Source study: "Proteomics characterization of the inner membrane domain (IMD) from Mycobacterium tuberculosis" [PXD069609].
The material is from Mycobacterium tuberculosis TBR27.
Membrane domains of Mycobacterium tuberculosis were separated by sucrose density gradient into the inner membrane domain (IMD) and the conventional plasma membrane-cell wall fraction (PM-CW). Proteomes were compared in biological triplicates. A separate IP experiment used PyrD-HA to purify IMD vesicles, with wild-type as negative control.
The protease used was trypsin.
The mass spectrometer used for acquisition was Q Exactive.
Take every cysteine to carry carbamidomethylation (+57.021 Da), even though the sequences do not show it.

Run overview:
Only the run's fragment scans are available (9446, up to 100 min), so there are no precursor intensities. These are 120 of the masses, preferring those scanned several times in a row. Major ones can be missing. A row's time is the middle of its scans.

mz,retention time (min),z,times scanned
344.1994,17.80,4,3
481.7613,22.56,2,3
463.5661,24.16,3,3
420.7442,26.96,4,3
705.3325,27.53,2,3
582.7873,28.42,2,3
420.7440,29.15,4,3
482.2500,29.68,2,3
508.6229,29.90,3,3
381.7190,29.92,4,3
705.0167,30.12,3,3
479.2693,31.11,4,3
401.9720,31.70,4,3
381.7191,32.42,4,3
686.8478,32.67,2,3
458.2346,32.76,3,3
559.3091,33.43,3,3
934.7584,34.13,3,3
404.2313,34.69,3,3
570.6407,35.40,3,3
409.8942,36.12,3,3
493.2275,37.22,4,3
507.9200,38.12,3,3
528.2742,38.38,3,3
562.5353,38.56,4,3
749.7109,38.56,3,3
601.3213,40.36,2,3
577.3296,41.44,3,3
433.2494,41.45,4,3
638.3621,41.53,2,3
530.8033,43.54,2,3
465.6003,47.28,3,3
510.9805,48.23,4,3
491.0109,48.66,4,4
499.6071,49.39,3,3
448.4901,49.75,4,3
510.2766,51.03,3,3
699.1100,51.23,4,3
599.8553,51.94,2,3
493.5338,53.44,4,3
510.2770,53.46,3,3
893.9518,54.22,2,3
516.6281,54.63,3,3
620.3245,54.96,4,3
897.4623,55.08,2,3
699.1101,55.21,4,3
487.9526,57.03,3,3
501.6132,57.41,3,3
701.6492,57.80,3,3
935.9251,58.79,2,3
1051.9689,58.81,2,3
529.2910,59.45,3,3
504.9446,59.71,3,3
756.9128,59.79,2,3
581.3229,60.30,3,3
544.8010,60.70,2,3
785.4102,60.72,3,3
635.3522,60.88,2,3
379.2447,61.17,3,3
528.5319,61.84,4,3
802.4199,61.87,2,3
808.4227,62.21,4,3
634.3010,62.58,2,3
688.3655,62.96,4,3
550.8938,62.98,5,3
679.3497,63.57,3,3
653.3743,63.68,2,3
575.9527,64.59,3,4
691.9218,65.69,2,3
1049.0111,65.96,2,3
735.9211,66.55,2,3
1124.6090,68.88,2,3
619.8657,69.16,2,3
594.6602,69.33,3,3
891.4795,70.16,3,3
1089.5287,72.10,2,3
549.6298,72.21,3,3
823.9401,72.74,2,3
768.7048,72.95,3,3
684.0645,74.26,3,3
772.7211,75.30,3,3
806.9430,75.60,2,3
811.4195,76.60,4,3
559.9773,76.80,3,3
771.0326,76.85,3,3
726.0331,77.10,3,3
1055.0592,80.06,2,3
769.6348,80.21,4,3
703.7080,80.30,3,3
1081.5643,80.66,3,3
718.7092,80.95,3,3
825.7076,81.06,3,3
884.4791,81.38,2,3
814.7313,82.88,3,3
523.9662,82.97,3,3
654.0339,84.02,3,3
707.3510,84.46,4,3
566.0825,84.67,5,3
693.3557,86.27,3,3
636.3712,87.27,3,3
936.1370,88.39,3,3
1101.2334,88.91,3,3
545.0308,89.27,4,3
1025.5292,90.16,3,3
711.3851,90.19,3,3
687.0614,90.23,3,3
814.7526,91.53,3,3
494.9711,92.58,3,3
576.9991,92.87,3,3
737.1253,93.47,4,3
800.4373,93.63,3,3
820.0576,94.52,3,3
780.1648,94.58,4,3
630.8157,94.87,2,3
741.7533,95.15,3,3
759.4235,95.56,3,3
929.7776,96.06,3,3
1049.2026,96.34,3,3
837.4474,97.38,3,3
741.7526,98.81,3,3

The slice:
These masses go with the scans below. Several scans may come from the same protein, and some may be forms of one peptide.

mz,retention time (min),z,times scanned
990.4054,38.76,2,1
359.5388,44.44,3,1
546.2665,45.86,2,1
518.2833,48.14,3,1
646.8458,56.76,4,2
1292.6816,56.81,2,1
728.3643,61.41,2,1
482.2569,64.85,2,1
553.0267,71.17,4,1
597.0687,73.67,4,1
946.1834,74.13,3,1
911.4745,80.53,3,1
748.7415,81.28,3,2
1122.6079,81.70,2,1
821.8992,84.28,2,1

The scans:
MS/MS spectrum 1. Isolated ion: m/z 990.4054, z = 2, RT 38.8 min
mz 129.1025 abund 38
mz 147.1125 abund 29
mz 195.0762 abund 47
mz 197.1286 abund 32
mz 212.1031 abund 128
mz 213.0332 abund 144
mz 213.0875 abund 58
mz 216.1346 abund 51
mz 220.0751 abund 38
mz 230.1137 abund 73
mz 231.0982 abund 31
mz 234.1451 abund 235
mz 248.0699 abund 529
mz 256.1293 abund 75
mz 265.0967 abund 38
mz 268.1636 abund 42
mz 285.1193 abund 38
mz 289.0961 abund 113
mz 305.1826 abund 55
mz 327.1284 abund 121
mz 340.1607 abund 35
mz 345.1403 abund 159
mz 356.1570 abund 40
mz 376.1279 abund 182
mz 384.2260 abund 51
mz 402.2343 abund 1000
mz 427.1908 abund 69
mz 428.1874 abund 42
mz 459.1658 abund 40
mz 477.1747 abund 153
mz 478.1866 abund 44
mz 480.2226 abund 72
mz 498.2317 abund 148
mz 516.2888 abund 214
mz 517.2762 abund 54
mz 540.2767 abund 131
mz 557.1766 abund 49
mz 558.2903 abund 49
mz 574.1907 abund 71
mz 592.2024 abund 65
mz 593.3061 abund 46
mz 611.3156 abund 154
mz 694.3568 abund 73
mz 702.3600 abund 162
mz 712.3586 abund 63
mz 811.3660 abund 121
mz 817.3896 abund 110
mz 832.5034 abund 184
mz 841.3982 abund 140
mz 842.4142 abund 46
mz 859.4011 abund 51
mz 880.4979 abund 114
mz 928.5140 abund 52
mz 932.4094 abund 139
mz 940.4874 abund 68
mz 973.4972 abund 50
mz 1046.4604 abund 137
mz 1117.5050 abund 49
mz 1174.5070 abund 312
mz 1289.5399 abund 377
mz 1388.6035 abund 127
Top candidate: SCQTDVDGANDDWNPASK
ID confidence: 0.99
Peak annotations: 129.1025 -> y1-H2O; 147.1125 -> y1; 212.1031 -> internal NP; 216.1346 -> y2-H2O; 220.0751 -> a2; 230.1137 -> internal QT; 234.1451 -> y2; 248.0699 -> b2; 256.1293 -> internal PAS; 289.0961 -> internal CQ; 305.1826 -> y3; 327.1284 -> internal QTD-H2O; 345.1403 -> internal QTD; 376.1279 -> b3; 384.2260 -> y4-H2O; 402.2343 -> y4; 459.1658 -> b4-H2O; 477.1747 -> b4; 478.1866 -> b4 isotope; 574.1907 -> b5-H2O; 592.2024 -> b5; 702.3600 -> y6; 817.3896 -> y7; 932.4094 -> y8; 1046.4604 -> y9; 1117.5050 -> y10; 1174.5070 -> y11; 1289.5399 -> y12; 1388.6035 -> y13

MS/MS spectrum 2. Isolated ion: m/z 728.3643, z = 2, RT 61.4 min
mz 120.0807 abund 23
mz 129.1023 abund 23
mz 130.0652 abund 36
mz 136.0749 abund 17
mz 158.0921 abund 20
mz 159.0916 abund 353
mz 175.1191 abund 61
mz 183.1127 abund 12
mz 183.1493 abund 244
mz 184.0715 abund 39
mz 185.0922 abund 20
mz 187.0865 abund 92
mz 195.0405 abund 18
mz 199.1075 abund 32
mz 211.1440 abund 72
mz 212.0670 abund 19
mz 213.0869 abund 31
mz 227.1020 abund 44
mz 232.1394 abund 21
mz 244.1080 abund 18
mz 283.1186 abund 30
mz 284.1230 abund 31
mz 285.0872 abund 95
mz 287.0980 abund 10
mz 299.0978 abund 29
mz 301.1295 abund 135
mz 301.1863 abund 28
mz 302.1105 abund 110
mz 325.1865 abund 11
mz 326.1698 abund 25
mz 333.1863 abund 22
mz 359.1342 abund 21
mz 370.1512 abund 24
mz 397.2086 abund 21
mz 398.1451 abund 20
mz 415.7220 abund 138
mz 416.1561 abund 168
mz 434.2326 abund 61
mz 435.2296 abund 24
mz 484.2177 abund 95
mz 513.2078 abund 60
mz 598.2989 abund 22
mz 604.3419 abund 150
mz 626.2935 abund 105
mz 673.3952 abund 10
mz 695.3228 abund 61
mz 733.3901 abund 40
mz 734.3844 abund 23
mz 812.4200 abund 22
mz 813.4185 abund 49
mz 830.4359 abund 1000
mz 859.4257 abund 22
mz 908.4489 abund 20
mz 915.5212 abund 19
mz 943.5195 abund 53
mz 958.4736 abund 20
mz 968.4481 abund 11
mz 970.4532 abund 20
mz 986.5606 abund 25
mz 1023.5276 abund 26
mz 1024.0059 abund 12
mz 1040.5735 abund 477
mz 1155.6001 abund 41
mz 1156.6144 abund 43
Top candidate: GGWDPIPEGLTTGR
ID confidence: 0.99
Peak annotations: 158.0921 -> y1-NH3; 159.0916 -> immonium W; 175.1191 -> y1; 183.1493 -> internal PI-CO; 185.0922 -> internal DP-CO; 199.1075 -> internal PE-CO; 211.1440 -> internal PI; 213.0869 -> internal DP; 227.1020 -> internal PE; 232.1394 -> y2; 244.1080 -> internal GW; 283.1186 -> b3-H2O; 284.1230 -> internal PEG; 301.1295 -> b3; 302.1105 -> internal WD; 326.1698 -> internal DPI; 333.1863 -> y3; 359.1342 -> internal GWD; 397.2086 -> internal IPEG; 398.1451 -> b4-H2O; 415.7220 -> y8 2+; 416.1561 -> b4; 434.2326 -> y4; 435.2296 -> y4 isotope; 513.2078 -> b5; 598.2989 -> a6; 604.3419 -> y6; 626.2935 -> b6; 733.3901 -> y7; 734.3844 -> y7 isotope; 812.4200 -> y8-H2O; 830.4359 -> y8; 943.5195 -> y9; 1040.5735 -> y10; 1155.6001 -> y11; 1156.6144 -> y11 isotope

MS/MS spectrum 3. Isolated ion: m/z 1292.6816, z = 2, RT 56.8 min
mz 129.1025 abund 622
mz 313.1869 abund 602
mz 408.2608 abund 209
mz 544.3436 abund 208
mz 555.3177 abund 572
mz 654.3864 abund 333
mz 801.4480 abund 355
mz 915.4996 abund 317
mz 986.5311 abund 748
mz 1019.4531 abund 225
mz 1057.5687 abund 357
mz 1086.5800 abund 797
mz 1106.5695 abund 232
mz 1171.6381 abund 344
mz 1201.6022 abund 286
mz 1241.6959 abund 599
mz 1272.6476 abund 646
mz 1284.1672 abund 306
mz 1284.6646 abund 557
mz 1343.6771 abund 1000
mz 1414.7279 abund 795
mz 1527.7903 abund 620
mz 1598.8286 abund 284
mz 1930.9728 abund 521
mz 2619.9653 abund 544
Top candidate: PSKLEVFNAALAAADGGPTTEATKPK
ID confidence: 0.90
Peak annotations: 129.1025 -> y1-H2O; 313.1869 -> b3; 408.2608 -> b4-H2O; 544.3436 -> y5; 555.3177 -> b5; 654.3864 -> b6; 801.4480 -> b7; 915.4996 -> b8; 986.5311 -> b9; 1057.5687 -> b10; 1086.5800 -> y11; 1201.6022 -> y12; 1241.6959 -> b12; 1272.6476 -> y13; 1284.1672 -> prec-NH3 2+; 1284.6646 -> prec-NH3 2+ isotope; 1343.6771 -> y14; 1414.7279 -> y15; 1527.7903 -> y16; 1598.8286 -> y17; 1930.9728 -> y20

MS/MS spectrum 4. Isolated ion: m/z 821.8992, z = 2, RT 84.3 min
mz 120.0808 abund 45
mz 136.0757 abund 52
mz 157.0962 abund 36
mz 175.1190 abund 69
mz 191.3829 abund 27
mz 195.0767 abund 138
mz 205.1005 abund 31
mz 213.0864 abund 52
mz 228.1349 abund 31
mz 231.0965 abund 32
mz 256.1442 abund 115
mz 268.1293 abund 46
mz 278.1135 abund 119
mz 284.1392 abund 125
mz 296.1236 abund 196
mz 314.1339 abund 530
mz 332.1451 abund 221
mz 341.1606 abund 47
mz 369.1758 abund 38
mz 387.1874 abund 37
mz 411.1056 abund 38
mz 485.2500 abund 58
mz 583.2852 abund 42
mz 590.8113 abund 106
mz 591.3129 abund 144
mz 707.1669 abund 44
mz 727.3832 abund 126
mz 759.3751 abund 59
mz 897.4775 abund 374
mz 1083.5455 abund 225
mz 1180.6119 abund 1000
Top candidate: ETTMPWGLEIFYR
ID confidence: 0.99
Peak annotations: 120.0808 -> immonium F; 136.0757 -> immonium Y; 175.1190 -> y1; 213.0864 -> b2-H2O; 231.0965 -> b2; 256.1442 -> internal PW-CO; 284.1392 -> internal PW; 314.1339 -> b3-H2O; 332.1451 -> b3; 341.1606 -> internal PWG; 485.2500 -> y3; 583.2852 -> internal PWGLE; 590.8113 -> y9 2+; 591.3129 -> y9 2+ isotope; 727.3832 -> y5; 897.4775 -> y7; 1180.6119 -> y9

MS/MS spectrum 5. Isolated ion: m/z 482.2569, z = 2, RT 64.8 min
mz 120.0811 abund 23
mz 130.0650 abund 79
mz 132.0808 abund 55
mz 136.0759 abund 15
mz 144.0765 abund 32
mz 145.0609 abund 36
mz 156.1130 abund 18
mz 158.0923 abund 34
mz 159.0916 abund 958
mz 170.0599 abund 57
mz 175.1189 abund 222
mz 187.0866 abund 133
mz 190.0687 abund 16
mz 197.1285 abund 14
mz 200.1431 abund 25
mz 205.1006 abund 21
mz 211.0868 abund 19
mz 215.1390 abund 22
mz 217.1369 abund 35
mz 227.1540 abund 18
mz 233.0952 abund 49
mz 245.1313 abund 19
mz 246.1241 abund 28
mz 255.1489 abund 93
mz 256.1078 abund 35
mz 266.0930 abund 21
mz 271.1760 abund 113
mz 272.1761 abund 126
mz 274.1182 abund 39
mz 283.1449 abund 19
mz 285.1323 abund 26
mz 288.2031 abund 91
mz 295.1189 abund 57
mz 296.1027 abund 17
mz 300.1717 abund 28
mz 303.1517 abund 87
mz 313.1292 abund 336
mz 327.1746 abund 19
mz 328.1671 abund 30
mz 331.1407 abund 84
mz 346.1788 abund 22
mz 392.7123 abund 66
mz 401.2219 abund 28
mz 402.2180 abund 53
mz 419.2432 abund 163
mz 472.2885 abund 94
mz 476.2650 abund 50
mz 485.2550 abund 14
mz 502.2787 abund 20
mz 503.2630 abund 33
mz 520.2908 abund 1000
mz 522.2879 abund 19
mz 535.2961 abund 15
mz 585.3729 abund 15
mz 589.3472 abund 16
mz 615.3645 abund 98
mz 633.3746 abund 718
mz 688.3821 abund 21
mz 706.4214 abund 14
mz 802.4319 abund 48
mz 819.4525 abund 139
Top candidate: GSWLTMIR
ID confidence: 0.99
Peak annotations: 145.0609 -> b2; 158.0923 -> y1-NH3; 159.0916 -> immonium W; 175.1189 -> y1; 197.1285 -> internal LT-H2O; 205.1006 -> internal TM-CO; 215.1390 -> internal LT; 217.1369 -> internal MI-CO; 233.0952 -> internal TM; 245.1313 -> internal MI; 246.1241 -> internal SW-CO; 256.1078 -> internal SW-H2O; 271.1760 -> y2-NH3; 272.1761 -> internal WL-CO; 274.1182 -> internal SW; 288.2031 -> y2; 300.1717 -> internal WL; 313.1292 -> b3-H2O; 328.1671 -> internal LTM-H2O; 331.1407 -> b3; 346.1788 -> internal LTM; 401.2219 -> y6-H2O 2+; 402.2180 -> y3-NH3; 419.2432 -> y3; 502.2787 -> y4-H2O; 503.2630 -> y4-NH3; 520.2908 -> y4; 615.3645 -> y5-H2O; 633.3746 -> y5; 802.4319 -> y6-NH3; 819.4525 -> y6

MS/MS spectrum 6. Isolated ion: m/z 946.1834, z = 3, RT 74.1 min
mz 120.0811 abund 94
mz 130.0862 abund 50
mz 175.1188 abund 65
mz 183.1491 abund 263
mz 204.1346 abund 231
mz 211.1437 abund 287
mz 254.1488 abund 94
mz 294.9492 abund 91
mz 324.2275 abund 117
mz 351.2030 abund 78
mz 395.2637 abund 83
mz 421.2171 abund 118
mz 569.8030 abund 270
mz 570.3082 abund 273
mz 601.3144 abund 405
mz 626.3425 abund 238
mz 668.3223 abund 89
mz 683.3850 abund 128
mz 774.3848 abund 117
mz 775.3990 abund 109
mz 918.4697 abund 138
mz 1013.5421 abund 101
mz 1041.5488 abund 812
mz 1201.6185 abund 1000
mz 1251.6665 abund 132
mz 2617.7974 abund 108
Top candidate: GAIDFNRPGIPIIASLPSVHIAETYGK
ID confidence: 0.90
Peak annotations: 120.0811 -> immonium F; 130.0862 -> y1-NH3; 183.1491 -> internal IP-CO; 204.1346 -> y2; 211.1437 -> internal IP; 324.2275 -> internal IPI; 395.2637 -> internal PIIA; 421.2171 -> internal PSVH; 569.8030 -> b11 2+; 570.3082 -> b11 2+ isotope; 601.3144 -> y11 2+; 626.3425 -> b12 2+; 668.3223 -> y6; 774.3848 -> b7; 775.3990 -> b7 isotope; 918.4697 -> y8; 1013.5421 -> a10; 1041.5488 -> b10; 1201.6185 -> y11; 1251.6665 -> b12

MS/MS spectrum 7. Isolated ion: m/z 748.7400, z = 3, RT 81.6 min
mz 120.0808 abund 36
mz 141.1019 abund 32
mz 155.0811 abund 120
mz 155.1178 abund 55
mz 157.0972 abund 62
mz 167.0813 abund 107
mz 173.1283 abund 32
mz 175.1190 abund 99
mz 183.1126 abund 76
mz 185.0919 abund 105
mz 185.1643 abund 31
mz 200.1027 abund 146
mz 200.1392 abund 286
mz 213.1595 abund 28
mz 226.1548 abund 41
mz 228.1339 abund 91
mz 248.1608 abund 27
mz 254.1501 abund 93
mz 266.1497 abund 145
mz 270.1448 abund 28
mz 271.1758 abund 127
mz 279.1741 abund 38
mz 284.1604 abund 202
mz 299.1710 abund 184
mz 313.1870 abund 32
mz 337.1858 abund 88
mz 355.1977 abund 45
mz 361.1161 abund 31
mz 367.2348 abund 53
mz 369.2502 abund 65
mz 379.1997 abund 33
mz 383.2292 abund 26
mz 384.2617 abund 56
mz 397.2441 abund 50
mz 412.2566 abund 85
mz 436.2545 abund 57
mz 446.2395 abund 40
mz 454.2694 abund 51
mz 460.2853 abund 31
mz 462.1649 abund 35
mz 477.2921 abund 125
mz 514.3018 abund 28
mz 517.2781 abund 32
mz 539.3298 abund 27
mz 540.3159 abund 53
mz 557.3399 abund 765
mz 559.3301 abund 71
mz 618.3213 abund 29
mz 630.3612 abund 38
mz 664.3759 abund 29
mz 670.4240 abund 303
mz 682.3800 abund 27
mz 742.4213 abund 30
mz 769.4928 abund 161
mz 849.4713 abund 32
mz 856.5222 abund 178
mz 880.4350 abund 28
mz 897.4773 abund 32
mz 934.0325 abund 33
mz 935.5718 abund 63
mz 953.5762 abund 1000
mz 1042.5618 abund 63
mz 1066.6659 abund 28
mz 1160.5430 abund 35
Top candidate: AGAVIFATGGMDSLPSVLPTALR
ID confidence: 0.99
Peak annotations: 120.0808 -> immonium F; 157.0972 -> internal PS-CO; 167.0813 -> internal PS-H2O; 175.1190 -> y1; 185.0919 -> internal PS; 185.1643 -> internal VI-CO; 200.1027 -> b3; 213.1595 -> internal VI; 228.1339 -> internal GAV; 266.1497 -> internal PSV-H2O; 270.1448 -> internal PTA; 271.1758 -> y2-NH3; 279.1741 -> y5 2+; 284.1604 -> internal PSV; 299.1710 -> b4; 361.1161 -> internal GGMD; 383.2292 -> internal LPTA; 384.2617 -> a5; 397.2441 -> internal LPSV; 412.2566 -> b5; 460.2853 -> y4; 477.2921 -> y9 2+; 539.3298 -> y5-H2O; 540.3159 -> y5-NH3; 557.3399 -> y5; 630.3612 -> b7; 670.4240 -> y6; 682.3800 -> y20 3+; 769.4928 -> y7; 856.5222 -> y8; 935.5718 -> y9-H2O; 953.5762 -> y9; 1066.6659 -> y10; 1160.5430 -> b13-H2O

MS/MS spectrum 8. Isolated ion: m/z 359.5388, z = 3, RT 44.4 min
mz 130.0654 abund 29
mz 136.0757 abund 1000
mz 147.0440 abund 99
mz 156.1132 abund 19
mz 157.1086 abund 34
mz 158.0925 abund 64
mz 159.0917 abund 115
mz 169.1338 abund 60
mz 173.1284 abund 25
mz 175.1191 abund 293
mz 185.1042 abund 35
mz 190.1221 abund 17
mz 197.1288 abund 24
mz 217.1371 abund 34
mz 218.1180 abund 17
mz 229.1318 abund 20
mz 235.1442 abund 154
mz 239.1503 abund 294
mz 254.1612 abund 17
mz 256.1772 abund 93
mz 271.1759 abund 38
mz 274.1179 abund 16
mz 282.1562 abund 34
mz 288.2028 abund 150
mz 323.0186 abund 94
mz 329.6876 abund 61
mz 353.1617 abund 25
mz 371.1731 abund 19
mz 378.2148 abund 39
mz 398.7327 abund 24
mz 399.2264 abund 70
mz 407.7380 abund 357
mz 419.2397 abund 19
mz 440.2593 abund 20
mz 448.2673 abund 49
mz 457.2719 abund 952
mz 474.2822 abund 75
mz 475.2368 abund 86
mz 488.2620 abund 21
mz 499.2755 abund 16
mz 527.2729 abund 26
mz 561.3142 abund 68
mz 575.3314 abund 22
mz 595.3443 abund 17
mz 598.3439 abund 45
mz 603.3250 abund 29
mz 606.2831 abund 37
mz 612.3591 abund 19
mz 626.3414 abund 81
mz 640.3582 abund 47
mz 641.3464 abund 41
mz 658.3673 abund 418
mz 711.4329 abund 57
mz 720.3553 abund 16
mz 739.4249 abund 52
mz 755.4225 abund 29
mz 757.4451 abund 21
Top candidate: YVRPSWLR
ID confidence: 0.99
Peak annotations: 136.0757 -> immonium Y; 157.1086 -> y1-H2O; 158.0925 -> y1-NH3; 159.0917 -> immonium W; 175.1191 -> y1; 229.1318 -> y3-NH3 2+; 235.1442 -> a2; 254.1612 -> internal RP; 256.1772 -> internal VR; 271.1759 -> y2-NH3; 274.1179 -> internal SW; 288.2028 -> y2; 329.6876 -> y5 2+; 353.1617 -> internal PSW-H2O; 371.1731 -> internal PSW; 398.7327 -> y6-H2O 2+; 399.2264 -> y6-NH3 2+; 407.7380 -> y6 2+; 419.2397 -> b3; 440.2593 -> internal VRPS; 448.2673 -> y7-H2O 2+; 457.2719 -> y7 2+; 474.2822 -> y3; 527.2729 -> internal RPSW; 561.3142 -> y4; 575.3314 -> a5; 603.3250 -> b5; 640.3582 -> y5-H2O; 641.3464 -> y5-NH3; 658.3673 -> y5

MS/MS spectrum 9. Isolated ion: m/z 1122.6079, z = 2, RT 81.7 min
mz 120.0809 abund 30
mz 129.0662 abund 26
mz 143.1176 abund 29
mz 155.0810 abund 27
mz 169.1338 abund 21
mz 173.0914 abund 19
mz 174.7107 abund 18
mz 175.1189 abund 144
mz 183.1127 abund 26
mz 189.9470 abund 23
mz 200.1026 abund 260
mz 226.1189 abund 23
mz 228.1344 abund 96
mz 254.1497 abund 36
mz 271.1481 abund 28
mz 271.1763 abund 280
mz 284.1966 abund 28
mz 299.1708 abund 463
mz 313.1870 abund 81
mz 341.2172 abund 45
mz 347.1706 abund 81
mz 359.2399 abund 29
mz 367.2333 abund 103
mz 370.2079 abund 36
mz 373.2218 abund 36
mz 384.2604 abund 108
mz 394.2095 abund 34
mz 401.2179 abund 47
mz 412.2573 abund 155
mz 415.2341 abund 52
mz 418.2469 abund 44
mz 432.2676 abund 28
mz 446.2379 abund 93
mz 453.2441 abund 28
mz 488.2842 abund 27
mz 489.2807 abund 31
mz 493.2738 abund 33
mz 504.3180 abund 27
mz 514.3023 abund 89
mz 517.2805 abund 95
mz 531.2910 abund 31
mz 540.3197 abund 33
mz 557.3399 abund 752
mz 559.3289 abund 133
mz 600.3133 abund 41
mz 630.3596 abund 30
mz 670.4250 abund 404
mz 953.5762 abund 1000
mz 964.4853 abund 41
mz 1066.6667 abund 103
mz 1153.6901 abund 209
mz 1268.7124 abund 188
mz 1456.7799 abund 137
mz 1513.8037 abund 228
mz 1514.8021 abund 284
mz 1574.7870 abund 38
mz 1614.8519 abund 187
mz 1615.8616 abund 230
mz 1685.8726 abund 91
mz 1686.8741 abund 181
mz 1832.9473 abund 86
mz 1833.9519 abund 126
The same neutral mass as scan 7, in a different charge state and at about the same time. Shared peaks include that scan's b4, b5, b7, y1, y5, y6, y9 and y10.
Top candidate: AGAVIFATGGMDSLPSVLPTALR
ID confidence: 0.99
Peak annotations: 120.0809 -> immonium F; 129.0662 -> b2; 155.0810 -> internal AT-H2O; 173.0914 -> internal AT; 175.1189 -> y1; 200.1026 -> b3; 228.1344 -> internal GAV; 271.1763 -> y2-NH3; 284.1966 -> internal AVI; 299.1708 -> b4; 341.2172 -> internal GAVI; 359.2399 -> y3; 384.2604 -> a5; 412.2573 -> b5; 557.3399 -> y5; 559.3289 -> b6; 630.3596 -> b7; 670.4250 -> y6; 953.5762 -> y9; 1066.6667 -> y10; 1153.6901 -> y11; 1268.7124 -> y12; 1456.7799 -> y14; 1513.8037 -> y15; 1514.8021 -> y15 isotope; 1574.7870 -> b17; 1614.8519 -> y16; 1615.8616 -> y16 isotope; 1685.8726 -> y17; 1686.8741 -> y17 isotope; 1832.9473 -> y18; 1833.9519 -> y18 isotope

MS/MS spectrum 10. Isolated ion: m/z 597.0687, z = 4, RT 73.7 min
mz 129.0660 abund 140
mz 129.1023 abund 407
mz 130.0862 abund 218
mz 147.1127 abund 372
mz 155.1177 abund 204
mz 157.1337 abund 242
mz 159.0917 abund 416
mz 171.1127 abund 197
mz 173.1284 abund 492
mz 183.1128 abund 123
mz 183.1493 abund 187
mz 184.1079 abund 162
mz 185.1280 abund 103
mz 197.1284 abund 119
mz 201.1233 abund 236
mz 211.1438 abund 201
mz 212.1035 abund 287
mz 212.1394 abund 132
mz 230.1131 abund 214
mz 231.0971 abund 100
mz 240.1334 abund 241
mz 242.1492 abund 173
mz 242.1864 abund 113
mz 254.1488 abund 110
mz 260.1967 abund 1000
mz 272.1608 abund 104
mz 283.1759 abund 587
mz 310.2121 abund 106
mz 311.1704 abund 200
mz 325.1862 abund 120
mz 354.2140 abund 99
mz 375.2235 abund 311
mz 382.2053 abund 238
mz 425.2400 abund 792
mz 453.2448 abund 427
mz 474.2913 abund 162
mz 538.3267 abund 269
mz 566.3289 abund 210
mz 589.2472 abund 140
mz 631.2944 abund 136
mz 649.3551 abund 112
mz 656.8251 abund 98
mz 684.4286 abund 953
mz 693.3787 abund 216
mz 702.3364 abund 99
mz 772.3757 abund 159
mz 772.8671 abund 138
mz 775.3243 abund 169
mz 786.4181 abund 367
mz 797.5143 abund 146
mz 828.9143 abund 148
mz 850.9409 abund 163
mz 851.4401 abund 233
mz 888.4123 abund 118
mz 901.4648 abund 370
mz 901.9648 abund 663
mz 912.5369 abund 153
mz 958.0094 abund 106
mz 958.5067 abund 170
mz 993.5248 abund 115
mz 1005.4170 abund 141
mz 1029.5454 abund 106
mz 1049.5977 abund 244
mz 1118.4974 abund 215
Top candidate: AGTVAAITEWAQHHDIPLVDLK
ID confidence: 0.99
Peak annotations: 129.0660 -> b2; 129.1023 -> y1-H2O; 130.0862 -> y1-NH3; 147.1127 -> y1; 157.1337 -> internal AI-CO; 159.0917 -> immonium W; 171.1127 -> internal VA; 173.1284 -> internal TV-CO; 183.1128 -> internal TV-H2O; 183.1493 -> internal IP-CO; 185.1280 -> internal AI; 201.1233 -> internal TV; 211.1438 -> internal IP; 212.1035 -> b3-H2O; 230.1131 -> b3; 231.0971 -> internal TE; 242.1492 -> internal VAA; 242.1864 -> y2-H2O; 254.1488 -> internal TVA-H2O; 260.1967 -> y2; 272.1608 -> internal TVA; 310.2121 -> internal PLV; 311.1704 -> b4-H2O; 375.2235 -> y3; 382.2053 -> b5-H2O; 425.2400 -> internal PLVD; 453.2448 -> b6-H2O; 474.2913 -> y4; 538.3267 -> internal PLVDL; 566.3289 -> b7-H2O; 684.4286 -> y6; 693.3787 -> y12 2+; 786.4181 -> y13 2+; 797.5143 -> y7; 850.9409 -> y14 2+; 851.4401 -> y14 2+ isotope; 901.4648 -> y15 2+; 901.9648 -> y15 2+ isotope; 912.5369 -> y8; 958.0094 -> y16 2+; 958.5067 -> y16 2+ isotope; 993.5248 -> y17 2+; 1049.5977 -> y9

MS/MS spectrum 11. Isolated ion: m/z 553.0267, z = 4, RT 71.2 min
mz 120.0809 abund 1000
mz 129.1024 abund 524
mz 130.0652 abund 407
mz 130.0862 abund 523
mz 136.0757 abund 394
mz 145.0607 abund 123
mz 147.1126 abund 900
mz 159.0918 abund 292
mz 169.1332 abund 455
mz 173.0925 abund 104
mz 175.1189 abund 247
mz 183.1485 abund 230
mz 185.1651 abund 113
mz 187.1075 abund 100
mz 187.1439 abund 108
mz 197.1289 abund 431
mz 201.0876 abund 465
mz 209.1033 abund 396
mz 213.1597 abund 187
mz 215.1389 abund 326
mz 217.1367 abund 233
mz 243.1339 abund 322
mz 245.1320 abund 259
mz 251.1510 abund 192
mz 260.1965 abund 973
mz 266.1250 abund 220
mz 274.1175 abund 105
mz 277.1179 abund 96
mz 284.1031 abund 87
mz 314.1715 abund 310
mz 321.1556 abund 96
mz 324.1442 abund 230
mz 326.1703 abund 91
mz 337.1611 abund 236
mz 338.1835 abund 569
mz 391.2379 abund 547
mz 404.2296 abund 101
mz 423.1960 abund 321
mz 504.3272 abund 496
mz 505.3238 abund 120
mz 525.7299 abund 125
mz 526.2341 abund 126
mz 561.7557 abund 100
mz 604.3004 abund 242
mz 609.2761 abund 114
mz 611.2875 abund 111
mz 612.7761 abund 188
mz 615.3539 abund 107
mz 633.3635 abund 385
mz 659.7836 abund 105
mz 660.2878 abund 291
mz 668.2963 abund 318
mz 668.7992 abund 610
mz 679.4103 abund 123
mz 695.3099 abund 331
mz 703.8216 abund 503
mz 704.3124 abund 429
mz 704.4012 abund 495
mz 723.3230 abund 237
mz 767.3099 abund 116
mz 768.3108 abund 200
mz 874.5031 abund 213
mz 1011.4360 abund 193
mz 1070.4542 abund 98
Top candidate: DGIHWNFEAHQAVAELMLK
ID confidence: 0.99
Peak annotations: 120.0809 -> immonium F; 129.1024 -> y1-H2O; 130.0862 -> y1-NH3; 145.0607 -> a2; 147.1126 -> y1; 159.0918 -> immonium W; 173.0925 -> internal EA-CO; 201.0876 -> internal EA; 209.1033 -> internal AH; 215.1389 -> internal EL-CO; 217.1367 -> internal LM-CO; 243.1339 -> internal EL; 245.1320 -> internal LM; 251.1510 -> internal IH; 260.1965 -> y2; 266.1250 -> internal HQ; 277.1179 -> internal FE; 314.1715 -> internal AEL; 324.1442 -> internal HW; 337.1611 -> internal AHQ; 391.2379 -> y3; 404.2296 -> y11 3+; 423.1960 -> b4; 504.3272 -> y4; 505.3238 -> y4 isotope; 609.2761 -> b5; 615.3539 -> y5-H2O; 633.3635 -> y5; 659.7836 -> b11-NH3 2+; 668.2963 -> b11 2+; 695.3099 -> b12-NH3 2+; 703.8216 -> b12 2+; 704.3124 -> b12 2+ isotope; 704.4012 -> y6; 723.3230 -> b6; 874.5031 -> y8; 1070.4542 -> b9

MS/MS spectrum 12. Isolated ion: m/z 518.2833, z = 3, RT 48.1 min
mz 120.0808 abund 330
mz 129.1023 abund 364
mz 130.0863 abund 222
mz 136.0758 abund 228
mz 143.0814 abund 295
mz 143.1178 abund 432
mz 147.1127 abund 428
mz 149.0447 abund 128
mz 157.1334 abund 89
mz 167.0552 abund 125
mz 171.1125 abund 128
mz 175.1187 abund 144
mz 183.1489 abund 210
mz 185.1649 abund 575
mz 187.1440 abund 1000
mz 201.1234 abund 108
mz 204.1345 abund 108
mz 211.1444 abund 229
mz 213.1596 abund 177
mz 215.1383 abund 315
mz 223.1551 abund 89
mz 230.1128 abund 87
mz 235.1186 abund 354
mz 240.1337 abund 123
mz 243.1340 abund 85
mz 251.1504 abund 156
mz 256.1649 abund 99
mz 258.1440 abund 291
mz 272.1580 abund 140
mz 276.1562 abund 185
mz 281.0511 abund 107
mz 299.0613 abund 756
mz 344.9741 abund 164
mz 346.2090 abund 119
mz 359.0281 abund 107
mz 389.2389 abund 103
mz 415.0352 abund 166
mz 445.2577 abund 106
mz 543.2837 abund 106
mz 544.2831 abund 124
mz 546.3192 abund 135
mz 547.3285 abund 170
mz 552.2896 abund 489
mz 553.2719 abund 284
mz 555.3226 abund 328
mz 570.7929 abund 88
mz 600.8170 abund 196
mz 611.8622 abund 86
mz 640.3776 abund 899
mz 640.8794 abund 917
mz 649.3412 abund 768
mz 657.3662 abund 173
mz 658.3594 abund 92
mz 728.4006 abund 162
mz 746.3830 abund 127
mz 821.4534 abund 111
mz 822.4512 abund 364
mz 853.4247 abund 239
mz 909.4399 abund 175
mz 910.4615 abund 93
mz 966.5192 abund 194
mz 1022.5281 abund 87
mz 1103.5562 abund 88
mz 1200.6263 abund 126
Top candidate: AALPPHLTAEYLEK
ID confidence: 0.99
Peak annotations: 129.1023 -> y1-H2O; 130.0863 -> y1-NH3; 136.0758 -> immonium Y; 143.0814 -> b2; 147.1127 -> y1; 256.1649 -> b3; 258.1440 -> y2-H2O; 276.1562 -> y2; 389.2389 -> y3; 445.2577 -> internal LPPH; 543.2837 -> y9-H2O 2+; 600.8170 -> y10 2+; 649.3412 -> y11 2+; 853.4247 -> y7; 966.5192 -> y8; 1200.6263 -> y10

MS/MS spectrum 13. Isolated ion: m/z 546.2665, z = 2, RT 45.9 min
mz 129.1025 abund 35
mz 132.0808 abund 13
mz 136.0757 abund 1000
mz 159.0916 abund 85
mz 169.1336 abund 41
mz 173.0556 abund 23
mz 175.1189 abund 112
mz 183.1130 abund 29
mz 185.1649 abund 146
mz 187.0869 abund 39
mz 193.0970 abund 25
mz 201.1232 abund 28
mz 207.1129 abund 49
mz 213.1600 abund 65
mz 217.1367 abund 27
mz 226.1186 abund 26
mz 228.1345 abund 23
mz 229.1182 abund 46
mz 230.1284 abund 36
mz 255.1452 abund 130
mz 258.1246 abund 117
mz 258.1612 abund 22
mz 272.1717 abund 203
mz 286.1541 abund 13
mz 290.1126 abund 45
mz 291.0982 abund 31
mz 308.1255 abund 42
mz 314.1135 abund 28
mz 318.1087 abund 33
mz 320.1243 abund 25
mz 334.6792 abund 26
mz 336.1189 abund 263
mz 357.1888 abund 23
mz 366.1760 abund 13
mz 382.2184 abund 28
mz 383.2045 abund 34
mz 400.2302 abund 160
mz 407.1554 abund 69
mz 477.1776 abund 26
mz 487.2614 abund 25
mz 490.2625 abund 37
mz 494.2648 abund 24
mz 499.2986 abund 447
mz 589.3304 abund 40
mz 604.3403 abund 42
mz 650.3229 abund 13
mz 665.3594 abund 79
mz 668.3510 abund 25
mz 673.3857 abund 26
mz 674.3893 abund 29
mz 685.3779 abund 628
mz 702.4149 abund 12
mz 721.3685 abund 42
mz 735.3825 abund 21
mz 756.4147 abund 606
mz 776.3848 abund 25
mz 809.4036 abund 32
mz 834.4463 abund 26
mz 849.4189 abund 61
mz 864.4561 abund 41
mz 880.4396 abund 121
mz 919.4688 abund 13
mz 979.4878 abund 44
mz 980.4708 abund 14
Top candidate: DGYAWVQPR
ID confidence: 0.99
Peak annotations: 136.0757 -> immonium Y; 159.0916 -> immonium W; 173.0556 -> b2; 175.1189 -> y1; 226.1186 -> internal QP; 228.1345 -> internal VQ; 230.1284 -> internal AW-CO; 255.1452 -> y2-NH3; 258.1246 -> internal AW; 258.1612 -> internal WV-CO; 272.1717 -> y2; 286.1541 -> internal WV; 308.1255 -> a3; 318.1087 -> b3-H2O; 334.6792 -> y5-NH3 2+; 336.1189 -> b3; 357.1888 -> internal AWV; 382.2184 -> y3-H2O; 383.2045 -> y3-NH3; 400.2302 -> y3; 407.1554 -> b4; 499.2986 -> y4; 668.3510 -> y5-NH3; 685.3779 -> y5; 756.4147 -> y6

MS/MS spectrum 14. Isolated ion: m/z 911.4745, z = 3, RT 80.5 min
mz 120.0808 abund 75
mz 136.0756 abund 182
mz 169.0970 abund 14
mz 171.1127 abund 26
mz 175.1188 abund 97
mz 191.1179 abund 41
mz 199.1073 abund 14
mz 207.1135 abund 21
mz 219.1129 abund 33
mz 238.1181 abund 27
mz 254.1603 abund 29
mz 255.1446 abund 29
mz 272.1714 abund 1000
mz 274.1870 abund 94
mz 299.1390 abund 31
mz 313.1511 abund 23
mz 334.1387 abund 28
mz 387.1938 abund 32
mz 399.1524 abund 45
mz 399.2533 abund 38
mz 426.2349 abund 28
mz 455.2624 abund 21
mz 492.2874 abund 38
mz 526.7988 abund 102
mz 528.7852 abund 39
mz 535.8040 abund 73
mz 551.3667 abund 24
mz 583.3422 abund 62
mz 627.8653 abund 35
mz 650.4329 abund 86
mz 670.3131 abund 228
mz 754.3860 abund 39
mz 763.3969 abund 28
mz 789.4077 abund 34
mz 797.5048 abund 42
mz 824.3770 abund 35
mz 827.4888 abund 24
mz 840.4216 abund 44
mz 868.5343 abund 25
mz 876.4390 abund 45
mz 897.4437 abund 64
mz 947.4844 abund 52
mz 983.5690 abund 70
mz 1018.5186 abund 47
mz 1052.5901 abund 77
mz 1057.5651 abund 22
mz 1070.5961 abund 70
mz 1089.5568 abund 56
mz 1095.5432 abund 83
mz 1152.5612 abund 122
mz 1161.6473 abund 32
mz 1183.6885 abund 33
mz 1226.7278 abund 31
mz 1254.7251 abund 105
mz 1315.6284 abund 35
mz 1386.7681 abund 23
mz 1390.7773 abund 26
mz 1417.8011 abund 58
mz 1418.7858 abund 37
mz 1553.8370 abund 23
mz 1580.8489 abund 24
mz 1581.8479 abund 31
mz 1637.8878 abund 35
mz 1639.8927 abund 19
Top candidate: RPALLVFADSLAYYGPTGGLPADDPR
ID confidence: 0.99
Peak annotations: 120.0808 -> immonium F; 136.0756 -> immonium Y; 169.0970 -> internal PA; 171.1127 -> internal GL; 175.1188 -> y1; 191.1179 -> internal FA-CO; 199.1073 -> internal PT; 219.1129 -> internal FA; 254.1603 -> b2; 255.1446 -> y2-NH3; 272.1714 -> y2; 313.1511 -> internal GPTG; 334.1387 -> internal FAD; 387.1938 -> y3; 399.1524 -> internal PADD; 399.2533 -> b7 2+; 426.2349 -> internal PTGGL; 492.2874 -> b9 2+; 526.7988 -> b10-H2O 2+; 535.8040 -> b10 2+; 551.3667 -> b5; 583.3422 -> b11-H2O 2+; 627.8653 -> b12 2+; 650.4329 -> b6; 670.3131 -> y6; 797.5048 -> b7; 840.4216 -> y8; 868.5343 -> b8; 897.4437 -> y9; 983.5690 -> b9; 1052.5901 -> b10-H2O; 1070.5961 -> b10; 1095.5432 -> y11; 1152.5612 -> y12; 1183.6885 -> b11; 1226.7278 -> a12; 1254.7251 -> b12; 1315.6284 -> y13; 1580.8489 -> b14; 1581.8479 -> b14 isotope; 1637.8878 -> b15
Probable co-eluting peptide: HIHVQLVNDLNGTTVAAASSIEADVR, 3+, precursor 910.81. Ions: 274.1870 -> y2; 789.4077 -> y7; 827.4888 -> b7; 876.4390 -> y8; 947.4844 -> y9; 1018.5186 -> y10; 1089.5568 -> y11

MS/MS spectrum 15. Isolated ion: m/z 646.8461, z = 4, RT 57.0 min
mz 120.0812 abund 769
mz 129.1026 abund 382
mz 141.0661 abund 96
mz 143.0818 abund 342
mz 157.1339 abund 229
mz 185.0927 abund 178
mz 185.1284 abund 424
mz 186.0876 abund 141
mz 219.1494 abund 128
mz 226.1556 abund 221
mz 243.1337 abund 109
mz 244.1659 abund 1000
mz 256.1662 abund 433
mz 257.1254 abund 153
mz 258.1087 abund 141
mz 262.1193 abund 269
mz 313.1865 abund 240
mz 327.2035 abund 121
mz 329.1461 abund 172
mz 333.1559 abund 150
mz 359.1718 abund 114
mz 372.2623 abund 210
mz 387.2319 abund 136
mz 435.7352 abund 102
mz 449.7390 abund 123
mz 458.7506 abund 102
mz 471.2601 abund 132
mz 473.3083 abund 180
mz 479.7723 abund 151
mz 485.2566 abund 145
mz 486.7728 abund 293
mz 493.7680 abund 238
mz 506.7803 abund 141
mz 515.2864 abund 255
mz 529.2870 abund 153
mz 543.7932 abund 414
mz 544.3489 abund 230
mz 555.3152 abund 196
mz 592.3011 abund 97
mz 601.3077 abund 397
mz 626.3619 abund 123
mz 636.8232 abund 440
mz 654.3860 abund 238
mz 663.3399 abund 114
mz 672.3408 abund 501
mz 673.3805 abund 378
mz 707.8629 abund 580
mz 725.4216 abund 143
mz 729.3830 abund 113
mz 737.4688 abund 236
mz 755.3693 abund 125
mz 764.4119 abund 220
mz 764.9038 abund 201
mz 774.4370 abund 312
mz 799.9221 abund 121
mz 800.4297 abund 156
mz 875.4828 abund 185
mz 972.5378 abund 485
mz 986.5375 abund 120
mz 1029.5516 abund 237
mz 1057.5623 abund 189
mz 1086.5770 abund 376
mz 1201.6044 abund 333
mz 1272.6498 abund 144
The same neutral mass as scan 3, at another charge and at about the same time. The peaks in common include scan 3's b5, b6, b9, b10, y5, y11, y12 and y13.
Top candidate: PSKLEVFNAALAAADGGPTTEATKPK
ID confidence: 0.90
Peak annotations: 120.0812 -> immonium F; 129.1026 -> y1-H2O; 143.0818 -> internal AA; 157.1339 -> internal AL-CO; 185.0927 -> b2; 185.1284 -> internal AL; 186.0876 -> internal NA; 226.1556 -> y2-H2O; 243.1337 -> internal LE; 244.1659 -> y2; 256.1662 -> internal AAL; 257.1254 -> internal NAA; 258.1087 -> internal AAD; 262.1193 -> internal FN; 313.1865 -> b3; 327.2035 -> internal TKP; 329.1461 -> internal AAAD; 333.1559 -> internal FNA; 372.2623 -> y3; 449.7390 -> b8-NH3 2+; 473.3083 -> y4; 485.2566 -> b9-NH3 2+; 486.7728 -> y9 2+; 493.7680 -> b9 2+; 515.2864 -> y10 2+; 529.2870 -> b10 2+; 543.7932 -> y11 2+; 544.3489 -> y5; 555.3152 -> b5; 592.3011 -> y12-H2O 2+; 601.3077 -> y12 2+; 636.8232 -> y13 2+; 654.3860 -> b6; 663.3399 -> y14-H2O 2+; 672.3408 -> y14 2+; 673.3805 -> y6; 707.8629 -> y15 2+; 764.4119 -> y16 2+; 764.9038 -> y16 2+ isotope; 774.4370 -> y7; 799.9221 -> y17 2+; 800.4297 -> y17 2+ isotope; 875.4828 -> y8; 972.5378 -> y9; 986.5375 -> b9; 1029.5516 -> y10; 1057.5623 -> b10; 1086.5770 -> y11; 1201.6044 -> y12; 1272.6498 -> y13

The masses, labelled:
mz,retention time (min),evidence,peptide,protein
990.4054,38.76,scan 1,SCQTDVDGANDDWNPASK,Rv3922c
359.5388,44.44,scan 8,YVRPSWLR,octT
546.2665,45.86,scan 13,DGYAWVQPR,octT
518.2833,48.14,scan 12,AALPPHLTAEYLEK,octT
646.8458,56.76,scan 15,PSKLEVFNAALAAADGGPTTEATKPK,-
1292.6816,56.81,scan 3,PSKLEVFNAALAAADGGPTTEATKPK,-
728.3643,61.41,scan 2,GGWDPIPEGLTTGR,Rv3922c
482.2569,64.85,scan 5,GSWLTMIR,Rv3922c
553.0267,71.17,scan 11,DGIHWNFEAHQAVAELMLK,octT
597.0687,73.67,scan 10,AGTVAAITEWAQHHDIPLVDLK,octT
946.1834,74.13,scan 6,GAIDFNRPGIPIIASLPSVHIAETYGK,octT
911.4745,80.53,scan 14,RPALLVFADSLAYYGPTGGLPADDPR,octT
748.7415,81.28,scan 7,AGAVIFATGGMDSLPSVLPTALR,octT
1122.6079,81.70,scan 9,AGAVIFATGGMDSLPSVLPTALR,octT
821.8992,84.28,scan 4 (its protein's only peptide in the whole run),ETTMPWGLEIFYR,lgt (rests on one peptide)

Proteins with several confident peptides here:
- Scans 1, 2 and 5: 3 peptides of Putative membrane protein insertion efficiency factor (Rv3922c, P9WFL9). These scans cover residues 64-71 and 81-112 of its 120 residues.
- Scans 6, 7, 8, 9, 10, 11, 12, 13 and 14: 8 peptides of Diglucosylglycerate octanoyltransferase (octT, P71725). These scans cover residues 8-33, 77-99, 104-111, 116-124, 131-144, 147-173, 179-200 and 215-233 of its 247 residues.